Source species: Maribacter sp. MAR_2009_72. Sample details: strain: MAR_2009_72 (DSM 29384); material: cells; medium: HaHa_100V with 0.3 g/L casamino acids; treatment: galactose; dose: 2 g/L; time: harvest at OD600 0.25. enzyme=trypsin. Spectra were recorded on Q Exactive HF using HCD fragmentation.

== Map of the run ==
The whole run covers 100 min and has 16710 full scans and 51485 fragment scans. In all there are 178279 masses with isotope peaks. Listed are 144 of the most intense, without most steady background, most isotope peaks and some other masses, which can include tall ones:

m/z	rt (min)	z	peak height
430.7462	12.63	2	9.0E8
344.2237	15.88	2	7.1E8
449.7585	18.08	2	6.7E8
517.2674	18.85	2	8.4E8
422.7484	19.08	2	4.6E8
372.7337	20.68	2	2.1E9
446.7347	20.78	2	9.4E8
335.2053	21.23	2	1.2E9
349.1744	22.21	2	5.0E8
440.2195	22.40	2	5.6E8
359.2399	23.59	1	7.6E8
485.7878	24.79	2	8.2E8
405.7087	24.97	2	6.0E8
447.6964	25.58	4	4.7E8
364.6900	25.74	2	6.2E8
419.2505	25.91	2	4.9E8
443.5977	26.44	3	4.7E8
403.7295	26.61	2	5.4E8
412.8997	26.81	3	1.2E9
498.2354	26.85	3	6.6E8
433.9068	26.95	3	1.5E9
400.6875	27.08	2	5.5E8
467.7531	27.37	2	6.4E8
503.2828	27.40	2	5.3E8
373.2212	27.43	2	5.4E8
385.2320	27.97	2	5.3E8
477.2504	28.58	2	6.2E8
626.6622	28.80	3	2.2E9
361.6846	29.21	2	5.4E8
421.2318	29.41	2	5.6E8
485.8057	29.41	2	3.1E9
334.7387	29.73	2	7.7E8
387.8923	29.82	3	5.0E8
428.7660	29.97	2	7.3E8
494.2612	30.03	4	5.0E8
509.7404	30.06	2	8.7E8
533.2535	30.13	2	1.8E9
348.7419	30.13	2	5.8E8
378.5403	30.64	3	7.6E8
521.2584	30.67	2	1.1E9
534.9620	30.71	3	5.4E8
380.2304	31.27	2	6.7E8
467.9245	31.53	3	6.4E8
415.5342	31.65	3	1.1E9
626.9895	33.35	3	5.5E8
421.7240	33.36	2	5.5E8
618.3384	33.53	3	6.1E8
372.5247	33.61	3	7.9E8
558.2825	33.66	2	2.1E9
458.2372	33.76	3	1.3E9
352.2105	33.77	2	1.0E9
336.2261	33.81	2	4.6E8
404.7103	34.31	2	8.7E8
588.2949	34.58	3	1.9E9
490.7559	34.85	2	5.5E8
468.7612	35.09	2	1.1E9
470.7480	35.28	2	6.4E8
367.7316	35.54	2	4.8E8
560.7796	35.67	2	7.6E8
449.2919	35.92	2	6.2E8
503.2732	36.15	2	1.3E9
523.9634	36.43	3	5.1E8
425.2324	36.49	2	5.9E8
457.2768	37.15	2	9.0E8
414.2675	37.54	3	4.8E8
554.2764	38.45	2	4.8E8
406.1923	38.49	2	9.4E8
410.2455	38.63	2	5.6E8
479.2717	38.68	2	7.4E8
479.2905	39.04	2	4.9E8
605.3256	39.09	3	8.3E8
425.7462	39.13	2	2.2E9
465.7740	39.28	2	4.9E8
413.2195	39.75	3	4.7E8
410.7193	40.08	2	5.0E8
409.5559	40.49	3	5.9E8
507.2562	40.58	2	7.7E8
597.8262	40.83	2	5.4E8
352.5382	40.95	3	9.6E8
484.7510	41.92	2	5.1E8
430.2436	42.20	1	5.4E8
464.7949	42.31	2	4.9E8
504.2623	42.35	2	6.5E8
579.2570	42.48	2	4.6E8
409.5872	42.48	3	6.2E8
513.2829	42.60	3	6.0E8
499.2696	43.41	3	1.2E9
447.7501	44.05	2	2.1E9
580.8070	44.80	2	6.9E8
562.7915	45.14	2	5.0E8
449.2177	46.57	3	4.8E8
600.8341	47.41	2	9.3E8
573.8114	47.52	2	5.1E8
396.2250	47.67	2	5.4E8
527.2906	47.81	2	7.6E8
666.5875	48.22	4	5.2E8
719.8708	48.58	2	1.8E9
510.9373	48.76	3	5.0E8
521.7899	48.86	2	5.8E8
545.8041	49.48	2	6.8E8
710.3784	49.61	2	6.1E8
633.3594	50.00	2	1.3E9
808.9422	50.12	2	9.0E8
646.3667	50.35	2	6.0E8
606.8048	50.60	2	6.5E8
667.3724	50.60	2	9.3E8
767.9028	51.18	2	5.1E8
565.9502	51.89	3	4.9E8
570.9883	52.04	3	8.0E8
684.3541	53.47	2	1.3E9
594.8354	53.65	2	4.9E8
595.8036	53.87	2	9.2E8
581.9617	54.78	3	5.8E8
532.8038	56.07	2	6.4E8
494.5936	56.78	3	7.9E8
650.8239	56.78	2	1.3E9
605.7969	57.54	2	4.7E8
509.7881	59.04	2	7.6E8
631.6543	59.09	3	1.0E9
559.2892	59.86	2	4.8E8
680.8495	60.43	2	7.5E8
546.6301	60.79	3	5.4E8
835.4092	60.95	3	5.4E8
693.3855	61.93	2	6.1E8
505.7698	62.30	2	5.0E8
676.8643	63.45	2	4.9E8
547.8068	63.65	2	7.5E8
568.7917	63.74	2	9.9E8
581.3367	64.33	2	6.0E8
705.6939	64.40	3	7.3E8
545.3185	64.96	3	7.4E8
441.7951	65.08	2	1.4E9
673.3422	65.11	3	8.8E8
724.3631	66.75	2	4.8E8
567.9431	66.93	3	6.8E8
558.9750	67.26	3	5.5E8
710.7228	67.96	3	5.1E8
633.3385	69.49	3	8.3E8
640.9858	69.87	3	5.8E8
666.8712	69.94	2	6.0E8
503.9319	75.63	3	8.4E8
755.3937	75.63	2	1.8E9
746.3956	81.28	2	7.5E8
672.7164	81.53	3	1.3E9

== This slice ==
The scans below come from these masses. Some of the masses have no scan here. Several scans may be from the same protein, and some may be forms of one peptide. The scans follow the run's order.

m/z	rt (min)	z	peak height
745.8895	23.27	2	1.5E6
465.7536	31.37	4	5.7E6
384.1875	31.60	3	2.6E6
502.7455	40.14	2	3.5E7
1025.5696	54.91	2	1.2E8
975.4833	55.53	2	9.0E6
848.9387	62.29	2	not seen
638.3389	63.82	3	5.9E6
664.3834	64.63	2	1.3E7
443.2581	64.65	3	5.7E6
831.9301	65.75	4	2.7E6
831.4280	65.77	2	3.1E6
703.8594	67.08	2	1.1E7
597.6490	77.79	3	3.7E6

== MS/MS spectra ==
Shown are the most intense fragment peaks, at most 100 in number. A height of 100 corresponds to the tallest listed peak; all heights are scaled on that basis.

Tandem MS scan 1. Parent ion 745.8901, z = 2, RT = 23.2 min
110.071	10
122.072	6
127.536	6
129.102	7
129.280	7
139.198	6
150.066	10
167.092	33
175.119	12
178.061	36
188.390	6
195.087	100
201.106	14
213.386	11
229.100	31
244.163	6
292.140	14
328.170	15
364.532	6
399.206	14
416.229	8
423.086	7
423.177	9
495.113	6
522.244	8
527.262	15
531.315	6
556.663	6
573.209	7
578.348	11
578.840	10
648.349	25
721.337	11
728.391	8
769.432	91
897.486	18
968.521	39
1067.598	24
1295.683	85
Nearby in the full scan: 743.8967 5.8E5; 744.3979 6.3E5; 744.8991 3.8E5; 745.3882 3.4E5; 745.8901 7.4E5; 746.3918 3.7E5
Call: GHPMVAQPAIQQGR isolated at M+1, near certain
From: NADH:ubiquinone reductase (non-electrogenic) (SAMN05192540_0091, A0A1H4J2S1, Maribacter dokdonensis)
Peak annotations: 110.071 imm H; 167.092 a2; 175.119 y1; 195.087 b2; 201.106 internal PM-CO; 229.100 internal PM; 292.140 b3; 328.170 internal PMV; 399.206 internal PMVA; 423.177 b4; 522.244 b5; 527.262 internal PMVAQ; 648.349 y12²⁺; 721.337 b7; 769.432 y7; 897.486 y8; 968.521 y9; 1067.598 y10; 1295.683 y12

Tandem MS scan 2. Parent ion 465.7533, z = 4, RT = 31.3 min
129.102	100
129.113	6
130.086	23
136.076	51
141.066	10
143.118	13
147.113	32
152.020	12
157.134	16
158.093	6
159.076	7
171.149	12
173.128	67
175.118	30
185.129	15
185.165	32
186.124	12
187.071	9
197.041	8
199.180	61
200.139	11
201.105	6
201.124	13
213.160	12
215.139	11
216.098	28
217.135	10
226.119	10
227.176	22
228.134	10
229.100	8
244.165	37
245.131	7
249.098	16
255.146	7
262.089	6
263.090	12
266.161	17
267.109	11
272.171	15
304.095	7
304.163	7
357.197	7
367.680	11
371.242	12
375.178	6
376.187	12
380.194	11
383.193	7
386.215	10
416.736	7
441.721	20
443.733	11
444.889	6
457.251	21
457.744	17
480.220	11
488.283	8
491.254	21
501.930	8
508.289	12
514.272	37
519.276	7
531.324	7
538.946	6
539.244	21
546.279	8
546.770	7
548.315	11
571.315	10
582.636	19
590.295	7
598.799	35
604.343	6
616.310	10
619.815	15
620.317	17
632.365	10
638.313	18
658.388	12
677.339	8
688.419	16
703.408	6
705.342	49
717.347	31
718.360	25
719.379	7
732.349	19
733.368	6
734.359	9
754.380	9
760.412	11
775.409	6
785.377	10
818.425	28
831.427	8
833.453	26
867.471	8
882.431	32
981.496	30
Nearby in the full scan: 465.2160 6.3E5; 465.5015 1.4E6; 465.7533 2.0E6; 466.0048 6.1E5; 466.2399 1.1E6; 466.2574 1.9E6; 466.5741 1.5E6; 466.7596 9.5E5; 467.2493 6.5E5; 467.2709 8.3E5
Call: LIEHKPMKPFVYNDK isolated at M+1, toss-up; else LLEHKPMKPFVYNDK isolated at M+1, toss-up
The sequence fits with Ile and with Leu.
From: NADH:ubiquinone reductase (non-electrogenic) (SAMN05192540_0091, A0A1H4J2S1, Maribacter dokdonensis)
Peak annotations (first sequence): 129.102 y1-H2O; 130.086 y1-NH3; 136.076 imm Y; 147.113 y1; 199.180 a2; 227.176 b2; 357.197 internal KPM; 376.187 y3; 380.194 internal IEH; 441.721 y7²⁺; 501.930 y12³⁺; 508.289 internal IEHK; 539.244 y4; 582.636 y14³⁺; 604.343 b5-NH3; 619.815 y10²⁺; 620.317 y10²⁺ iso1; 638.313 y5; 785.377 y6; 882.431 y7

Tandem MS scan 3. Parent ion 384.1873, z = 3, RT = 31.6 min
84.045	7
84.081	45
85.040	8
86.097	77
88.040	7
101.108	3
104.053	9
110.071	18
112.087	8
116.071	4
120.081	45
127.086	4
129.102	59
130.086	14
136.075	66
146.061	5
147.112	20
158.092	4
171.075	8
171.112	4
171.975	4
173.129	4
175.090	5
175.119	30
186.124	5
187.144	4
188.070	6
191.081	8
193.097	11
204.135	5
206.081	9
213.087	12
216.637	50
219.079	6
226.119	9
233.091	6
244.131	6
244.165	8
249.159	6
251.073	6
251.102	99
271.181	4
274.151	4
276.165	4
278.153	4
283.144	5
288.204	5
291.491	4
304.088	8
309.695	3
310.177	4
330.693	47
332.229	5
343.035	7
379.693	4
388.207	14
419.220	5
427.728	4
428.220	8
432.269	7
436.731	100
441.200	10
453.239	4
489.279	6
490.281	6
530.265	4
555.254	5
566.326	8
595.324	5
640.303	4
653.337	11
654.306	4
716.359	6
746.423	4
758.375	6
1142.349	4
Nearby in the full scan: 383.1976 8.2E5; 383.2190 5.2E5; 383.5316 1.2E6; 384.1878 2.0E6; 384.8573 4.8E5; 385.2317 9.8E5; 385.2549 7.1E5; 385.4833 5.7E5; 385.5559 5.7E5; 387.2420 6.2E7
Call: DYPDLDTRR, near certain
From: NADH:ubiquinone reductase (non-electrogenic) (SAMN05192540_0091, A0A1H4J2S1, Maribacter dokdonensis)
Peak annotations: 86.097 imm L/I; 88.040 a1; 112.087 imm R-NH3; 136.075 imm Y; 158.092 y1-NH3; 175.119 y1; 213.087 internal PD; 216.637 y3²⁺; 251.102 a2; 274.151 y4²⁺; 291.491 y7³⁺; 330.693 y5²⁺; 379.693 y6-NH3²⁺; 388.207 y6²⁺; 427.728 y7-H2O²⁺; 428.220 y7-NH3²⁺; 432.269 y3; 436.731 y7²⁺; 441.200 internal PDLD; 530.265 y4-NH3; 758.375 y6-NH3

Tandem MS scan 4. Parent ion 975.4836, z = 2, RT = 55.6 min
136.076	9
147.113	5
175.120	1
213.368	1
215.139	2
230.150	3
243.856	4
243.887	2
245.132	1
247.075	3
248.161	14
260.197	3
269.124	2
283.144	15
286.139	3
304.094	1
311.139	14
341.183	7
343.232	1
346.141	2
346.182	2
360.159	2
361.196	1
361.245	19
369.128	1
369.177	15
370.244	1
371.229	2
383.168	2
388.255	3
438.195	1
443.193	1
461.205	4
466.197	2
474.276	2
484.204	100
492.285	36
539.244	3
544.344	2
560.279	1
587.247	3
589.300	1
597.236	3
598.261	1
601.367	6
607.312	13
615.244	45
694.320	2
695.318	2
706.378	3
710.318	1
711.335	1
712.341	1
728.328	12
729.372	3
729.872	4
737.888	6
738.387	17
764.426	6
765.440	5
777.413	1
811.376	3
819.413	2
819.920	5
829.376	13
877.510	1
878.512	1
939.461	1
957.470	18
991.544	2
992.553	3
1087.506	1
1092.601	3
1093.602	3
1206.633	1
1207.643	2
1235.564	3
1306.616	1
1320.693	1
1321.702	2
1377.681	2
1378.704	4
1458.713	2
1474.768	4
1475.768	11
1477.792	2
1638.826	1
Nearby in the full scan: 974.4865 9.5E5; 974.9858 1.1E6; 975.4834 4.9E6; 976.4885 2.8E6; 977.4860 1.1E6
Call: YFYPGNNTNLYGGVQLK isolated at M+2, toss-up; else YFYPGN(deam)NTNLYGGVQLK isolated at M+1, long shot; else YFYPGNN(deam)TNLYGGVQLK isolated at M+1, long shot; else YFYPGNNTN(deam)LYGGVQLK isolated at M+1, long shot
Either deamidation, or the instrument picked a heavier isotope.
Peak annotations (first sequence): 136.076 imm Y; 147.113 y1; 260.197 y2; 283.144 a2; 311.139 b2; 370.244 y3-H2O; 371.229 y3-NH3; 388.255 y3; 544.344 y5; 601.367 y6; 729.372 y14-NH3²⁺; 729.872 y14-NH3²⁺ iso1; 737.888 y14²⁺; 738.387 y14²⁺ iso1; 764.426 y7; 819.413 y15²⁺; 819.920 y15²⁺ iso1; 877.510 y8; 878.512 y8 iso1; 991.544 y9; 992.553 y9 iso1; 1092.601 y10; 1093.602 y10 iso1; 1206.633 y11; 1207.643 y11 iso1; 1320.693 y12; 1321.702 y12 iso1; 1474.768 y14; 1475.768 y14 iso1

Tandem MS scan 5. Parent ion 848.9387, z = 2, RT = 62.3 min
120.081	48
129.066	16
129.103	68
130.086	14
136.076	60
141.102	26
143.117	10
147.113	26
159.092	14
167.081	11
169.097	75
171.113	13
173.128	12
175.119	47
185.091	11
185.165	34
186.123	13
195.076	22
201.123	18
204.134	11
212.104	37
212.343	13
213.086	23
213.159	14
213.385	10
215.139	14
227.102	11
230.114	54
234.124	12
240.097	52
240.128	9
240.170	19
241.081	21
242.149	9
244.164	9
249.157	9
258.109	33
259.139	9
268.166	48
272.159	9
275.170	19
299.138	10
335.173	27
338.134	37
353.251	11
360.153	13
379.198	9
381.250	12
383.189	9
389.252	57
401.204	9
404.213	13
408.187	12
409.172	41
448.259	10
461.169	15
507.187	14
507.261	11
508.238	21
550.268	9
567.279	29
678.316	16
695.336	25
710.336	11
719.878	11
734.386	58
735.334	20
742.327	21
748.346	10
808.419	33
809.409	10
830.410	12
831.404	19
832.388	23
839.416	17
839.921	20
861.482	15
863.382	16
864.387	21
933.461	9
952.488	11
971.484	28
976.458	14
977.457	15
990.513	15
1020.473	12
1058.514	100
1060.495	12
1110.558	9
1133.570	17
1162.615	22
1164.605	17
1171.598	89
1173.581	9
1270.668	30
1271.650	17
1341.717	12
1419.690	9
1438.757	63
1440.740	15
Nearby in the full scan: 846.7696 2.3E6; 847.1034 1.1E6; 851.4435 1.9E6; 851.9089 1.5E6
Call: QEPAVLSYLQYEGAK isolated at M+1, very likely
Peak annotations: 129.066 internal GA; 129.103 y1-H2O; 130.086 y1-NH3; 136.076 imm Y; 141.102 internal PA-CO; 143.117 internal AV-CO; 147.113 y1; 169.097 internal PA; 171.113 internal AV; 185.165 internal VL-CO; 201.123 y2-NH3; 213.159 internal VL; 227.102 internal EP; 230.114 a2; 240.097 b2-H2O; 241.081 b2-NH3; 242.149 internal LQ; 258.109 b2; 268.166 internal PAV; 275.170 y3; 338.134 b3-NH3; 381.250 internal PAVL; 404.213 y4; 408.187 b4-H2O; 409.172 b4-NH3; 507.261 b5-H2O; 508.238 b5-NH3; 567.279 y5; 678.316 y6-NH3; 695.336 y6; 719.878 y13²⁺; 808.419 y7; 839.921 prec-NH3²⁺; 971.484 y8; 1058.514 y9; 1171.598 y10; 1270.668 y11; 1438.757 y13

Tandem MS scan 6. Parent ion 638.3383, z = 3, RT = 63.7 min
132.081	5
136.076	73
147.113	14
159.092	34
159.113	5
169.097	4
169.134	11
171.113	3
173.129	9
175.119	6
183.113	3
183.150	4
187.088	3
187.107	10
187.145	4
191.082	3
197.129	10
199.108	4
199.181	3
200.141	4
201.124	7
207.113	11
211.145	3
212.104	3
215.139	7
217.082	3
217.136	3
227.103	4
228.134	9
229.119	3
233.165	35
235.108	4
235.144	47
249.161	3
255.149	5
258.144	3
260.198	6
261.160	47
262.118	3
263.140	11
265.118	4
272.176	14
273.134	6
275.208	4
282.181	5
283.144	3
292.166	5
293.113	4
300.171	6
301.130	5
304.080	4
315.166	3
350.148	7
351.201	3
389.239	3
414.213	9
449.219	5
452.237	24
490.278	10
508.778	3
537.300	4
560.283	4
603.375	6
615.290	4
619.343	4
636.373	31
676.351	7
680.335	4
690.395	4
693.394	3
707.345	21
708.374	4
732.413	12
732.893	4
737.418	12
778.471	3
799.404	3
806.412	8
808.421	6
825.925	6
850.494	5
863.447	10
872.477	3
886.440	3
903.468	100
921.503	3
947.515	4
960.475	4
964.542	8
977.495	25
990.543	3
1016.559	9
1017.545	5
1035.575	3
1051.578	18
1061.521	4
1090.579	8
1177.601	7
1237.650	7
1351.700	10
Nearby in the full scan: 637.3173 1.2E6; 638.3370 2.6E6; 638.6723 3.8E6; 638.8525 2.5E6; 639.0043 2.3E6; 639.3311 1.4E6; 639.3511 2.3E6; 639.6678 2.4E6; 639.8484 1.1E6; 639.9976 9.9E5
Call: VYWLNWSNLTPTYKK, near certain
Peak annotations: 136.076 imm Y; 147.113 y1; 159.092 imm W; 235.144 a2; 261.160 y4-H2O²⁺; 263.140 b2; 275.208 y2; 315.166 internal SNL; 414.213 internal WLN; 449.219 b3; 619.343 y10²⁺; 636.373 y5; 676.351 b5; 732.893 y12²⁺; 737.418 y6; 825.925 y13²⁺; 850.494 y7; 947.515 y8-NH3; 964.542 y8; 1051.578 y9; 1237.650 y10; 1351.700 y11
Likely also present: NPSNPAVVSEIDGVVSFGK (3+), giving 212.104 b2; 351.201 y3; 537.300 y5; 680.335 b7; 693.394 y7; 808.421 y8; 921.503 y9

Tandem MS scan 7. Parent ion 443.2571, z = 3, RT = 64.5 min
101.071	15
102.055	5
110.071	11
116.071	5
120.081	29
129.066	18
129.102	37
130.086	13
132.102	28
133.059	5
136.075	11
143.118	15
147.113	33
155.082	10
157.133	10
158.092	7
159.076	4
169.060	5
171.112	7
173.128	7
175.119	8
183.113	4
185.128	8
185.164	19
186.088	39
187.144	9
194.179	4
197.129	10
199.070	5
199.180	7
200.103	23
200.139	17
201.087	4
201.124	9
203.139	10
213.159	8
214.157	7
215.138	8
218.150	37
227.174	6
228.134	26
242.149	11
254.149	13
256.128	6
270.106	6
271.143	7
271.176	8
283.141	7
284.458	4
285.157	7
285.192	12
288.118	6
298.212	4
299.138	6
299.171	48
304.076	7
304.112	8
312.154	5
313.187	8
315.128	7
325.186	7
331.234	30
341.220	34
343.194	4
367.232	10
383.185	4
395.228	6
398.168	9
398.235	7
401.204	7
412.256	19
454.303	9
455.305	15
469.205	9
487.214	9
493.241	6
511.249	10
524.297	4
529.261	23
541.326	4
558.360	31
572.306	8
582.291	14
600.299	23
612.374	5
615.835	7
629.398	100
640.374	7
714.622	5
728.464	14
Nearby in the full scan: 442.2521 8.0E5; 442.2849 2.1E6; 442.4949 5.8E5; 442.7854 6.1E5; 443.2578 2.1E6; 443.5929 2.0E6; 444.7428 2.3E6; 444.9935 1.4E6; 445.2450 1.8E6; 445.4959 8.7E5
Call: AGALTDAVANIIAK, near certain
Peak annotations: 101.071 a2; 129.066 b2; 129.102 y1-H2O; 130.086 y1-NH3; 147.113 y1; 200.103 b3; 200.139 y2-H2O; 201.124 y2-NH3; 218.150 y2; 242.149 internal GAL; 270.106 internal TDA-H2O; 285.157 internal VAN; 285.192 a4; 288.118 internal TDA; 298.212 internal IIA; 299.171 internal ANI; 313.187 b4; 331.234 y3; 341.220 internal NII; 401.204 internal ALTD; 412.256 internal ANII; 511.249 b6-H2O; 529.261 b6; 558.360 y5; 572.306 a7; 582.291 b7-H2O; 600.299 b7; 612.374 y6-NH3; 629.398 y6; 728.464 y7

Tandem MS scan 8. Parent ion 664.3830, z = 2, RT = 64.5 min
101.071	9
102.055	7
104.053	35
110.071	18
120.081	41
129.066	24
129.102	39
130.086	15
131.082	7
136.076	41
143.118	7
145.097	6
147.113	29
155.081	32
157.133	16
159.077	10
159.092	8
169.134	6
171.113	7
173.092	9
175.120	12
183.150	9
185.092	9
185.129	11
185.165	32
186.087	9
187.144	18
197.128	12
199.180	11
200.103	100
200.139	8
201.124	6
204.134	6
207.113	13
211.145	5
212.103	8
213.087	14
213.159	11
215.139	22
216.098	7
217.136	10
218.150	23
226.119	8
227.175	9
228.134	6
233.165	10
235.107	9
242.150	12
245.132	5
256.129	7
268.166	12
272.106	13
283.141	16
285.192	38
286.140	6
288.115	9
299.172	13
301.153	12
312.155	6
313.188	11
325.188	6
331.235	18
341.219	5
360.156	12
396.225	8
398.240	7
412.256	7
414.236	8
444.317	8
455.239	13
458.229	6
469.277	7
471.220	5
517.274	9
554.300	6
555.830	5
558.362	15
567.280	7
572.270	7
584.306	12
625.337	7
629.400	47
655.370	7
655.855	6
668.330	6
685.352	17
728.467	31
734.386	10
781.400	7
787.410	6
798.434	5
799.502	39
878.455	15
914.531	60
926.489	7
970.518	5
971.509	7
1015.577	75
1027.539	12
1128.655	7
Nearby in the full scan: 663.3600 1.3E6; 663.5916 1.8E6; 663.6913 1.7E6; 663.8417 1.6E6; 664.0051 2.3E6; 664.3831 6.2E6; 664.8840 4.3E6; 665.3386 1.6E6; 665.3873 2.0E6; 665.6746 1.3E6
The same neutral mass as scan 7, at another charge and at about the same time. The peaks in common include that scan's b3, b4, y1, y2, y3, y5, y6 and y7.
Call: AGALTDAVANIIAK, near certain
Peak annotations: 101.071 a2; 129.066 b2; 129.102 y1-H2O; 130.086 y1-NH3; 147.113 y1; 200.103 b3; 200.139 y2-H2O; 201.124 y2-NH3; 218.150 y2; 242.150 internal GAL; 285.192 a4; 286.140 internal DAV; 299.172 internal ANI; 313.188 b4; 331.235 y3; 341.219 internal NII; 396.225 b5-H2O; 398.240 internal VANI; 412.256 internal ANII; 414.236 b5; 444.317 y4; 555.830 y11-H2O²⁺; 558.362 y5; 629.400 y6; 655.370 prec-H2O²⁺; 728.467 y7; 799.502 y8; 914.531 y9; 1015.577 y10; 1128.655 y11

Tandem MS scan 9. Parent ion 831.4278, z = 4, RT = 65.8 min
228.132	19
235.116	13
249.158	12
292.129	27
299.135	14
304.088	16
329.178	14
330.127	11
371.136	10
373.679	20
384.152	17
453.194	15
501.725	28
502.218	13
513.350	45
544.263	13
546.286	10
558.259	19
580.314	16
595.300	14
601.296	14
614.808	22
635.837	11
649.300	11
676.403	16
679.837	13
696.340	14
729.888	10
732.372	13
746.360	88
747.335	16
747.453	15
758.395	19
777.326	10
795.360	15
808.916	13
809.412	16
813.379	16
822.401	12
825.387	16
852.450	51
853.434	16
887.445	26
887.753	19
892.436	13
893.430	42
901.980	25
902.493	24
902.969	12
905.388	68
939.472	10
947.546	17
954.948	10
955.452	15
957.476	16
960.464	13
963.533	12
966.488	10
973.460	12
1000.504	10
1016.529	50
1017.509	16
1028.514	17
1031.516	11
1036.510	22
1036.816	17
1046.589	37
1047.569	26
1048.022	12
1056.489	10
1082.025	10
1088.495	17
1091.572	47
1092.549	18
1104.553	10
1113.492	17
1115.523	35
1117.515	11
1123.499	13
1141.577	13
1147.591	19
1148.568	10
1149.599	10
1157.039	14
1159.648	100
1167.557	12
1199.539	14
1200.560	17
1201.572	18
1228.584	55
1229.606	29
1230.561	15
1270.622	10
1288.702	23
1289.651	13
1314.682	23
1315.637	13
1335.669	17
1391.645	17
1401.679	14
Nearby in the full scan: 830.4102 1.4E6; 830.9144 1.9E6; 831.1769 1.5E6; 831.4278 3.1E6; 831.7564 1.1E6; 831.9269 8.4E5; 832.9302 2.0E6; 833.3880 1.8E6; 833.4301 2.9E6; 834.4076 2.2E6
Call: NNYHTFQPLLYQVSTGGLEPDSIAYPLRK isolated at M+1, near certain
From: NADH:ubiquinone reductase (non-electrogenic) (SAMN05192540_0091, A0A1H4J2S1, Maribacter dokdonensis)
Peak annotations: 228.132 internal GGL; 453.194 b7²⁺; 501.725 b8²⁺; 513.350 y4; 558.259 b9²⁺; 614.808 b10²⁺; 635.837 y11-H2O²⁺; 676.403 y5; 696.340 b11²⁺; 729.888 y13²⁺; 747.453 y6; 777.326 b6; 852.450 y16²⁺; 853.434 b14²⁺; 901.980 y17²⁺; 905.388 b7; 1017.509 b18²⁺; 1082.025 b19²⁺; 1115.523 b9; 1159.648 y10; 1288.702 y11

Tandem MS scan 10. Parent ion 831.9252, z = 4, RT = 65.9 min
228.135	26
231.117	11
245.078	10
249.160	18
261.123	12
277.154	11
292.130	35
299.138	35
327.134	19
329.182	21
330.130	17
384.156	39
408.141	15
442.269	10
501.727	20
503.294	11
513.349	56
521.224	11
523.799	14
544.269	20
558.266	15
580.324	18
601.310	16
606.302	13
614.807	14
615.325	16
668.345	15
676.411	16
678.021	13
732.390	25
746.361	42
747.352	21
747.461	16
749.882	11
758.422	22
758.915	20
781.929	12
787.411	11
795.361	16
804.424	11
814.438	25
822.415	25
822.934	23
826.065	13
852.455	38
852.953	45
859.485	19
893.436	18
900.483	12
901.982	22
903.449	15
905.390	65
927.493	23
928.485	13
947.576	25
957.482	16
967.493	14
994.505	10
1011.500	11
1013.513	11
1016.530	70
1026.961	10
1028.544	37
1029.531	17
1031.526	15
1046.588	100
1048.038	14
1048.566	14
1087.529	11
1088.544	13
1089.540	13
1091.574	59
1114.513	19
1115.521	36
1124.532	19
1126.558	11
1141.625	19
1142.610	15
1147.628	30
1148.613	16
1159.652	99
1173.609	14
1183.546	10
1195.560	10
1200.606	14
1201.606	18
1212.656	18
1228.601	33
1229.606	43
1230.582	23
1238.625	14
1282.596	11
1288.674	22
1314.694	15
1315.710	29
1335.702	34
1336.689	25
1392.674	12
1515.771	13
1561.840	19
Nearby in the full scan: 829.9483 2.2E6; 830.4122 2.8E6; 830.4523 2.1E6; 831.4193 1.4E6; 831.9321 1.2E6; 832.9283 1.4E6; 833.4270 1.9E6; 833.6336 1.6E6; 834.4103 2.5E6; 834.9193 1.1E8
Call: NNYHTFQPLLYQ(deam)VSTGGLEPDSIAYPLRK isolated at M+2, very likely; else NNYHTFQPLLYQVSTGGLEPDSIAYPLRK isolated at M+3, long shot
Either deamidation, or the instrument picked a heavier isotope.
From: NADH:ubiquinone reductase (non-electrogenic) (SAMN05192540_0091, A0A1H4J2S1, Maribacter dokdonensis)
Peak annotations (first sequence): 228.135 internal GGL; 329.182 internal TGGL; 501.727 b8²⁺; 513.349 y4; 558.266 b9²⁺; 580.324 y10²⁺; 606.302 b10-NH3²⁺; 614.807 b10²⁺; 676.411 y5; 747.461 y6; 758.422 y14²⁺; 852.455 y16²⁺; 852.953 y16²⁺ iso1; 901.982 y17²⁺; 905.390 b7; 947.576 y8; 1048.038 y19²⁺; 1087.529 a9; 1115.521 b9; 1141.625 y10-H2O; 1142.610 y10-NH3; 1159.652 y10; 1228.601 b10; 1229.606 b10 iso1; 1288.674 y11

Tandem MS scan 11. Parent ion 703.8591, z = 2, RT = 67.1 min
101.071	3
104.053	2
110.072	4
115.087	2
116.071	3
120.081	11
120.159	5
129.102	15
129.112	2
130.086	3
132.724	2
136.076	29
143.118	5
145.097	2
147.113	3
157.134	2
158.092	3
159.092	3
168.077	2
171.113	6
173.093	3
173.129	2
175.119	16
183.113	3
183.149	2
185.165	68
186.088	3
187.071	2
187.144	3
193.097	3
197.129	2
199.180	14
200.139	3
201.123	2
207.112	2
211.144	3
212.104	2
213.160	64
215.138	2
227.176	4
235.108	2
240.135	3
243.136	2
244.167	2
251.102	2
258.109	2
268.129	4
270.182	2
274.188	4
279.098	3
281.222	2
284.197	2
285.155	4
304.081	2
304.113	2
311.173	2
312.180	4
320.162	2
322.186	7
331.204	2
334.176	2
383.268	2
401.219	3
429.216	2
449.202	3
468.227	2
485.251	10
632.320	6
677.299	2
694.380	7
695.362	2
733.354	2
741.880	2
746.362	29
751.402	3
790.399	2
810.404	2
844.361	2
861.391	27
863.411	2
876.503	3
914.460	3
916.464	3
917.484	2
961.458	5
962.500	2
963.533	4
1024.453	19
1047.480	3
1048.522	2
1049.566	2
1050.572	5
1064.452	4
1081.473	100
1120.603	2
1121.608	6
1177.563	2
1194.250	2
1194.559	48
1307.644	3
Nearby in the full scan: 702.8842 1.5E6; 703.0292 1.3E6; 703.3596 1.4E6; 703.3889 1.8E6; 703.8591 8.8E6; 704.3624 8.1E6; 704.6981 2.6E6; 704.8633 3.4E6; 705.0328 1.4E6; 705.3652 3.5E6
Call: VLIGYDNFYFR, near certain
From: NADH:ubiquinone reductase (non-electrogenic) (SAMN05192540_0091, A0A1H4J2S1, Maribacter dokdonensis)
Peak annotations: 120.081 imm F; 129.112 imm R; 136.076 imm Y; 143.118 internal IG-CO; 158.092 y1-NH3; 171.113 internal IG; 175.119 y1; 185.165 a2; 199.180 internal LI-CO; 213.160 b2; 227.176 internal LI; 251.102 internal YD-CO; 279.098 internal YD; 284.197 internal LIG; 322.186 y2; 334.176 internal IGY; 383.268 b4; 449.202 internal IGYD; 468.227 y3-NH3; 485.251 y3; 632.320 y4; 746.362 y5; 844.361 y6-NH3; 861.391 y6; 1024.453 y7; 1064.452 y8-NH3; 1081.473 y8; 1194.559 y9; 1307.644 y10

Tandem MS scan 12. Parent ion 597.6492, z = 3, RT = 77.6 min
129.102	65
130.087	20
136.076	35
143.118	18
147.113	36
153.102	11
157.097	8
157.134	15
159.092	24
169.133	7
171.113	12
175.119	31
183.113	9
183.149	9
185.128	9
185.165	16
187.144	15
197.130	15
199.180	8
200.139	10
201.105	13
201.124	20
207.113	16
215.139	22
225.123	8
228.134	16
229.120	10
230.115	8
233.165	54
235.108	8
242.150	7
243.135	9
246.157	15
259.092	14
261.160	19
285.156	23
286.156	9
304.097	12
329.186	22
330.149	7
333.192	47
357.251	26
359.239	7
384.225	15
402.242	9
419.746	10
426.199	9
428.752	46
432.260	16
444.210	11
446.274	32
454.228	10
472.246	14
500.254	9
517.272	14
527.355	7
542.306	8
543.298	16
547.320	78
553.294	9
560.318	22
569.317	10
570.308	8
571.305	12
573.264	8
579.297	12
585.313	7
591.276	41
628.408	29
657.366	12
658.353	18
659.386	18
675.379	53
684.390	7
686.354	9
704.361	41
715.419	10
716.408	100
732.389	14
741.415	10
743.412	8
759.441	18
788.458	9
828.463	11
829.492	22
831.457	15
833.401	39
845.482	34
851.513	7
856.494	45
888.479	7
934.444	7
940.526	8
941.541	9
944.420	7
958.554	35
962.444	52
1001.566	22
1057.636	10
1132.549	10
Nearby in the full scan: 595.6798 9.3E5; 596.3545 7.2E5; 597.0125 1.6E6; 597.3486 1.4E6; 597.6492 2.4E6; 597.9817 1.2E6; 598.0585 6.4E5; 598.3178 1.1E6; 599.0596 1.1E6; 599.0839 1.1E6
Call: KAEDFLEELGVQVWK, near certain
From: a variant or close relative of NADH:ubiquinone reductase (non-electrogenic) (SAMN05192540_0091, A0A1H4J2S1, Maribacter dokdonensis)
Peak annotations: 129.102 y1-H2O; 130.087 y1-NH3; 147.113 y1; 159.092 imm W; 183.113 b2-NH3; 200.139 b2; 285.156 internal GVQ; 329.186 b3; 333.192 y2; 384.225 internal GVQV; 426.199 b4-H2O; 432.260 y3; 444.210 b4; 542.306 y4-H2O; 543.298 y4-NH3; 560.318 y4; 573.264 b5-H2O; 591.276 b5; 659.386 y5; 686.354 b6-H2O; 704.361 b6; 716.408 y6; 829.492 y7; 833.401 b7; 940.526 y8-H2O; 962.444 b8; 1132.549 b10
Likely also present: FLDDKLVLGLQTSIAR (3+), giving 175.119 y1; 246.157 y2; 261.160 b2; 359.239 y3; 446.274 y4; 547.320 y5; 675.379 y6; 732.389 b6; 788.458 y7; 831.457 b7; 845.482 y8; 1001.566 b9; 1057.636 y10

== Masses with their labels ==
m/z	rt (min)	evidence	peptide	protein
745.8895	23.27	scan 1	GHPMVAQPAIQQGR isolated at M+1	NADH:ubiquinone reductase (non-electrogenic) (A0A1H4J2S1)
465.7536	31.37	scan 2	LIEHKPMKPFVYNDK isolated at M+1 (I or L uncertain)	NADH:ubiquinone reductase (non-electrogenic) (A0A1H4J2S1)
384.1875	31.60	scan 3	DYPDLDTRR	NADH:ubiquinone reductase (non-electrogenic) (A0A1H4J2S1)
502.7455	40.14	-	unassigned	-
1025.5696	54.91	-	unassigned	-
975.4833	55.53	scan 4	YFYPGNNTNLYGGVQLK isolated at M+2 (uncertain)	-
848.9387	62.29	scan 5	QEPAVLSYLQYEGAK isolated at M+1	-
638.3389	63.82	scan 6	VYWLNWSNLTPTYKK	-
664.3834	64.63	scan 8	AGALTDAVANIIAK	-
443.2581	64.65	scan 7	AGALTDAVANIIAK	-
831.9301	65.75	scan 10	NNYHTFQPLLYQ(deam)VSTGGLEPDSIAYPLRK isolated at M+2	NADH:ubiquinone reductase (non-electrogenic) (A0A1H4J2S1)
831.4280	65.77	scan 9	NNYHTFQPLLYQVSTGGLEPDSIAYPLRK isolated at M+1	NADH:ubiquinone reductase (non-electrogenic) (A0A1H4J2S1)
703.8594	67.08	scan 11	VLIGYDNFYFR	NADH:ubiquinone reductase (non-electrogenic) (A0A1H4J2S1)
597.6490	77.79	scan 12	KAEDFLEELGVQVWK	a variant or close relative of NADH:ubiquinone reductase (non-electrogenic) (A0A1H4J2S1)

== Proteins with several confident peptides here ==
- Scans 1, 2, 3, 9, 10, 11 and 12: 6 peptides of NADH:ubiquinone reductase (non-electrogenic) (SAMN05192540_0091, A0A1H4J2S1, Maribacter dokdonensis) or of its close relatives.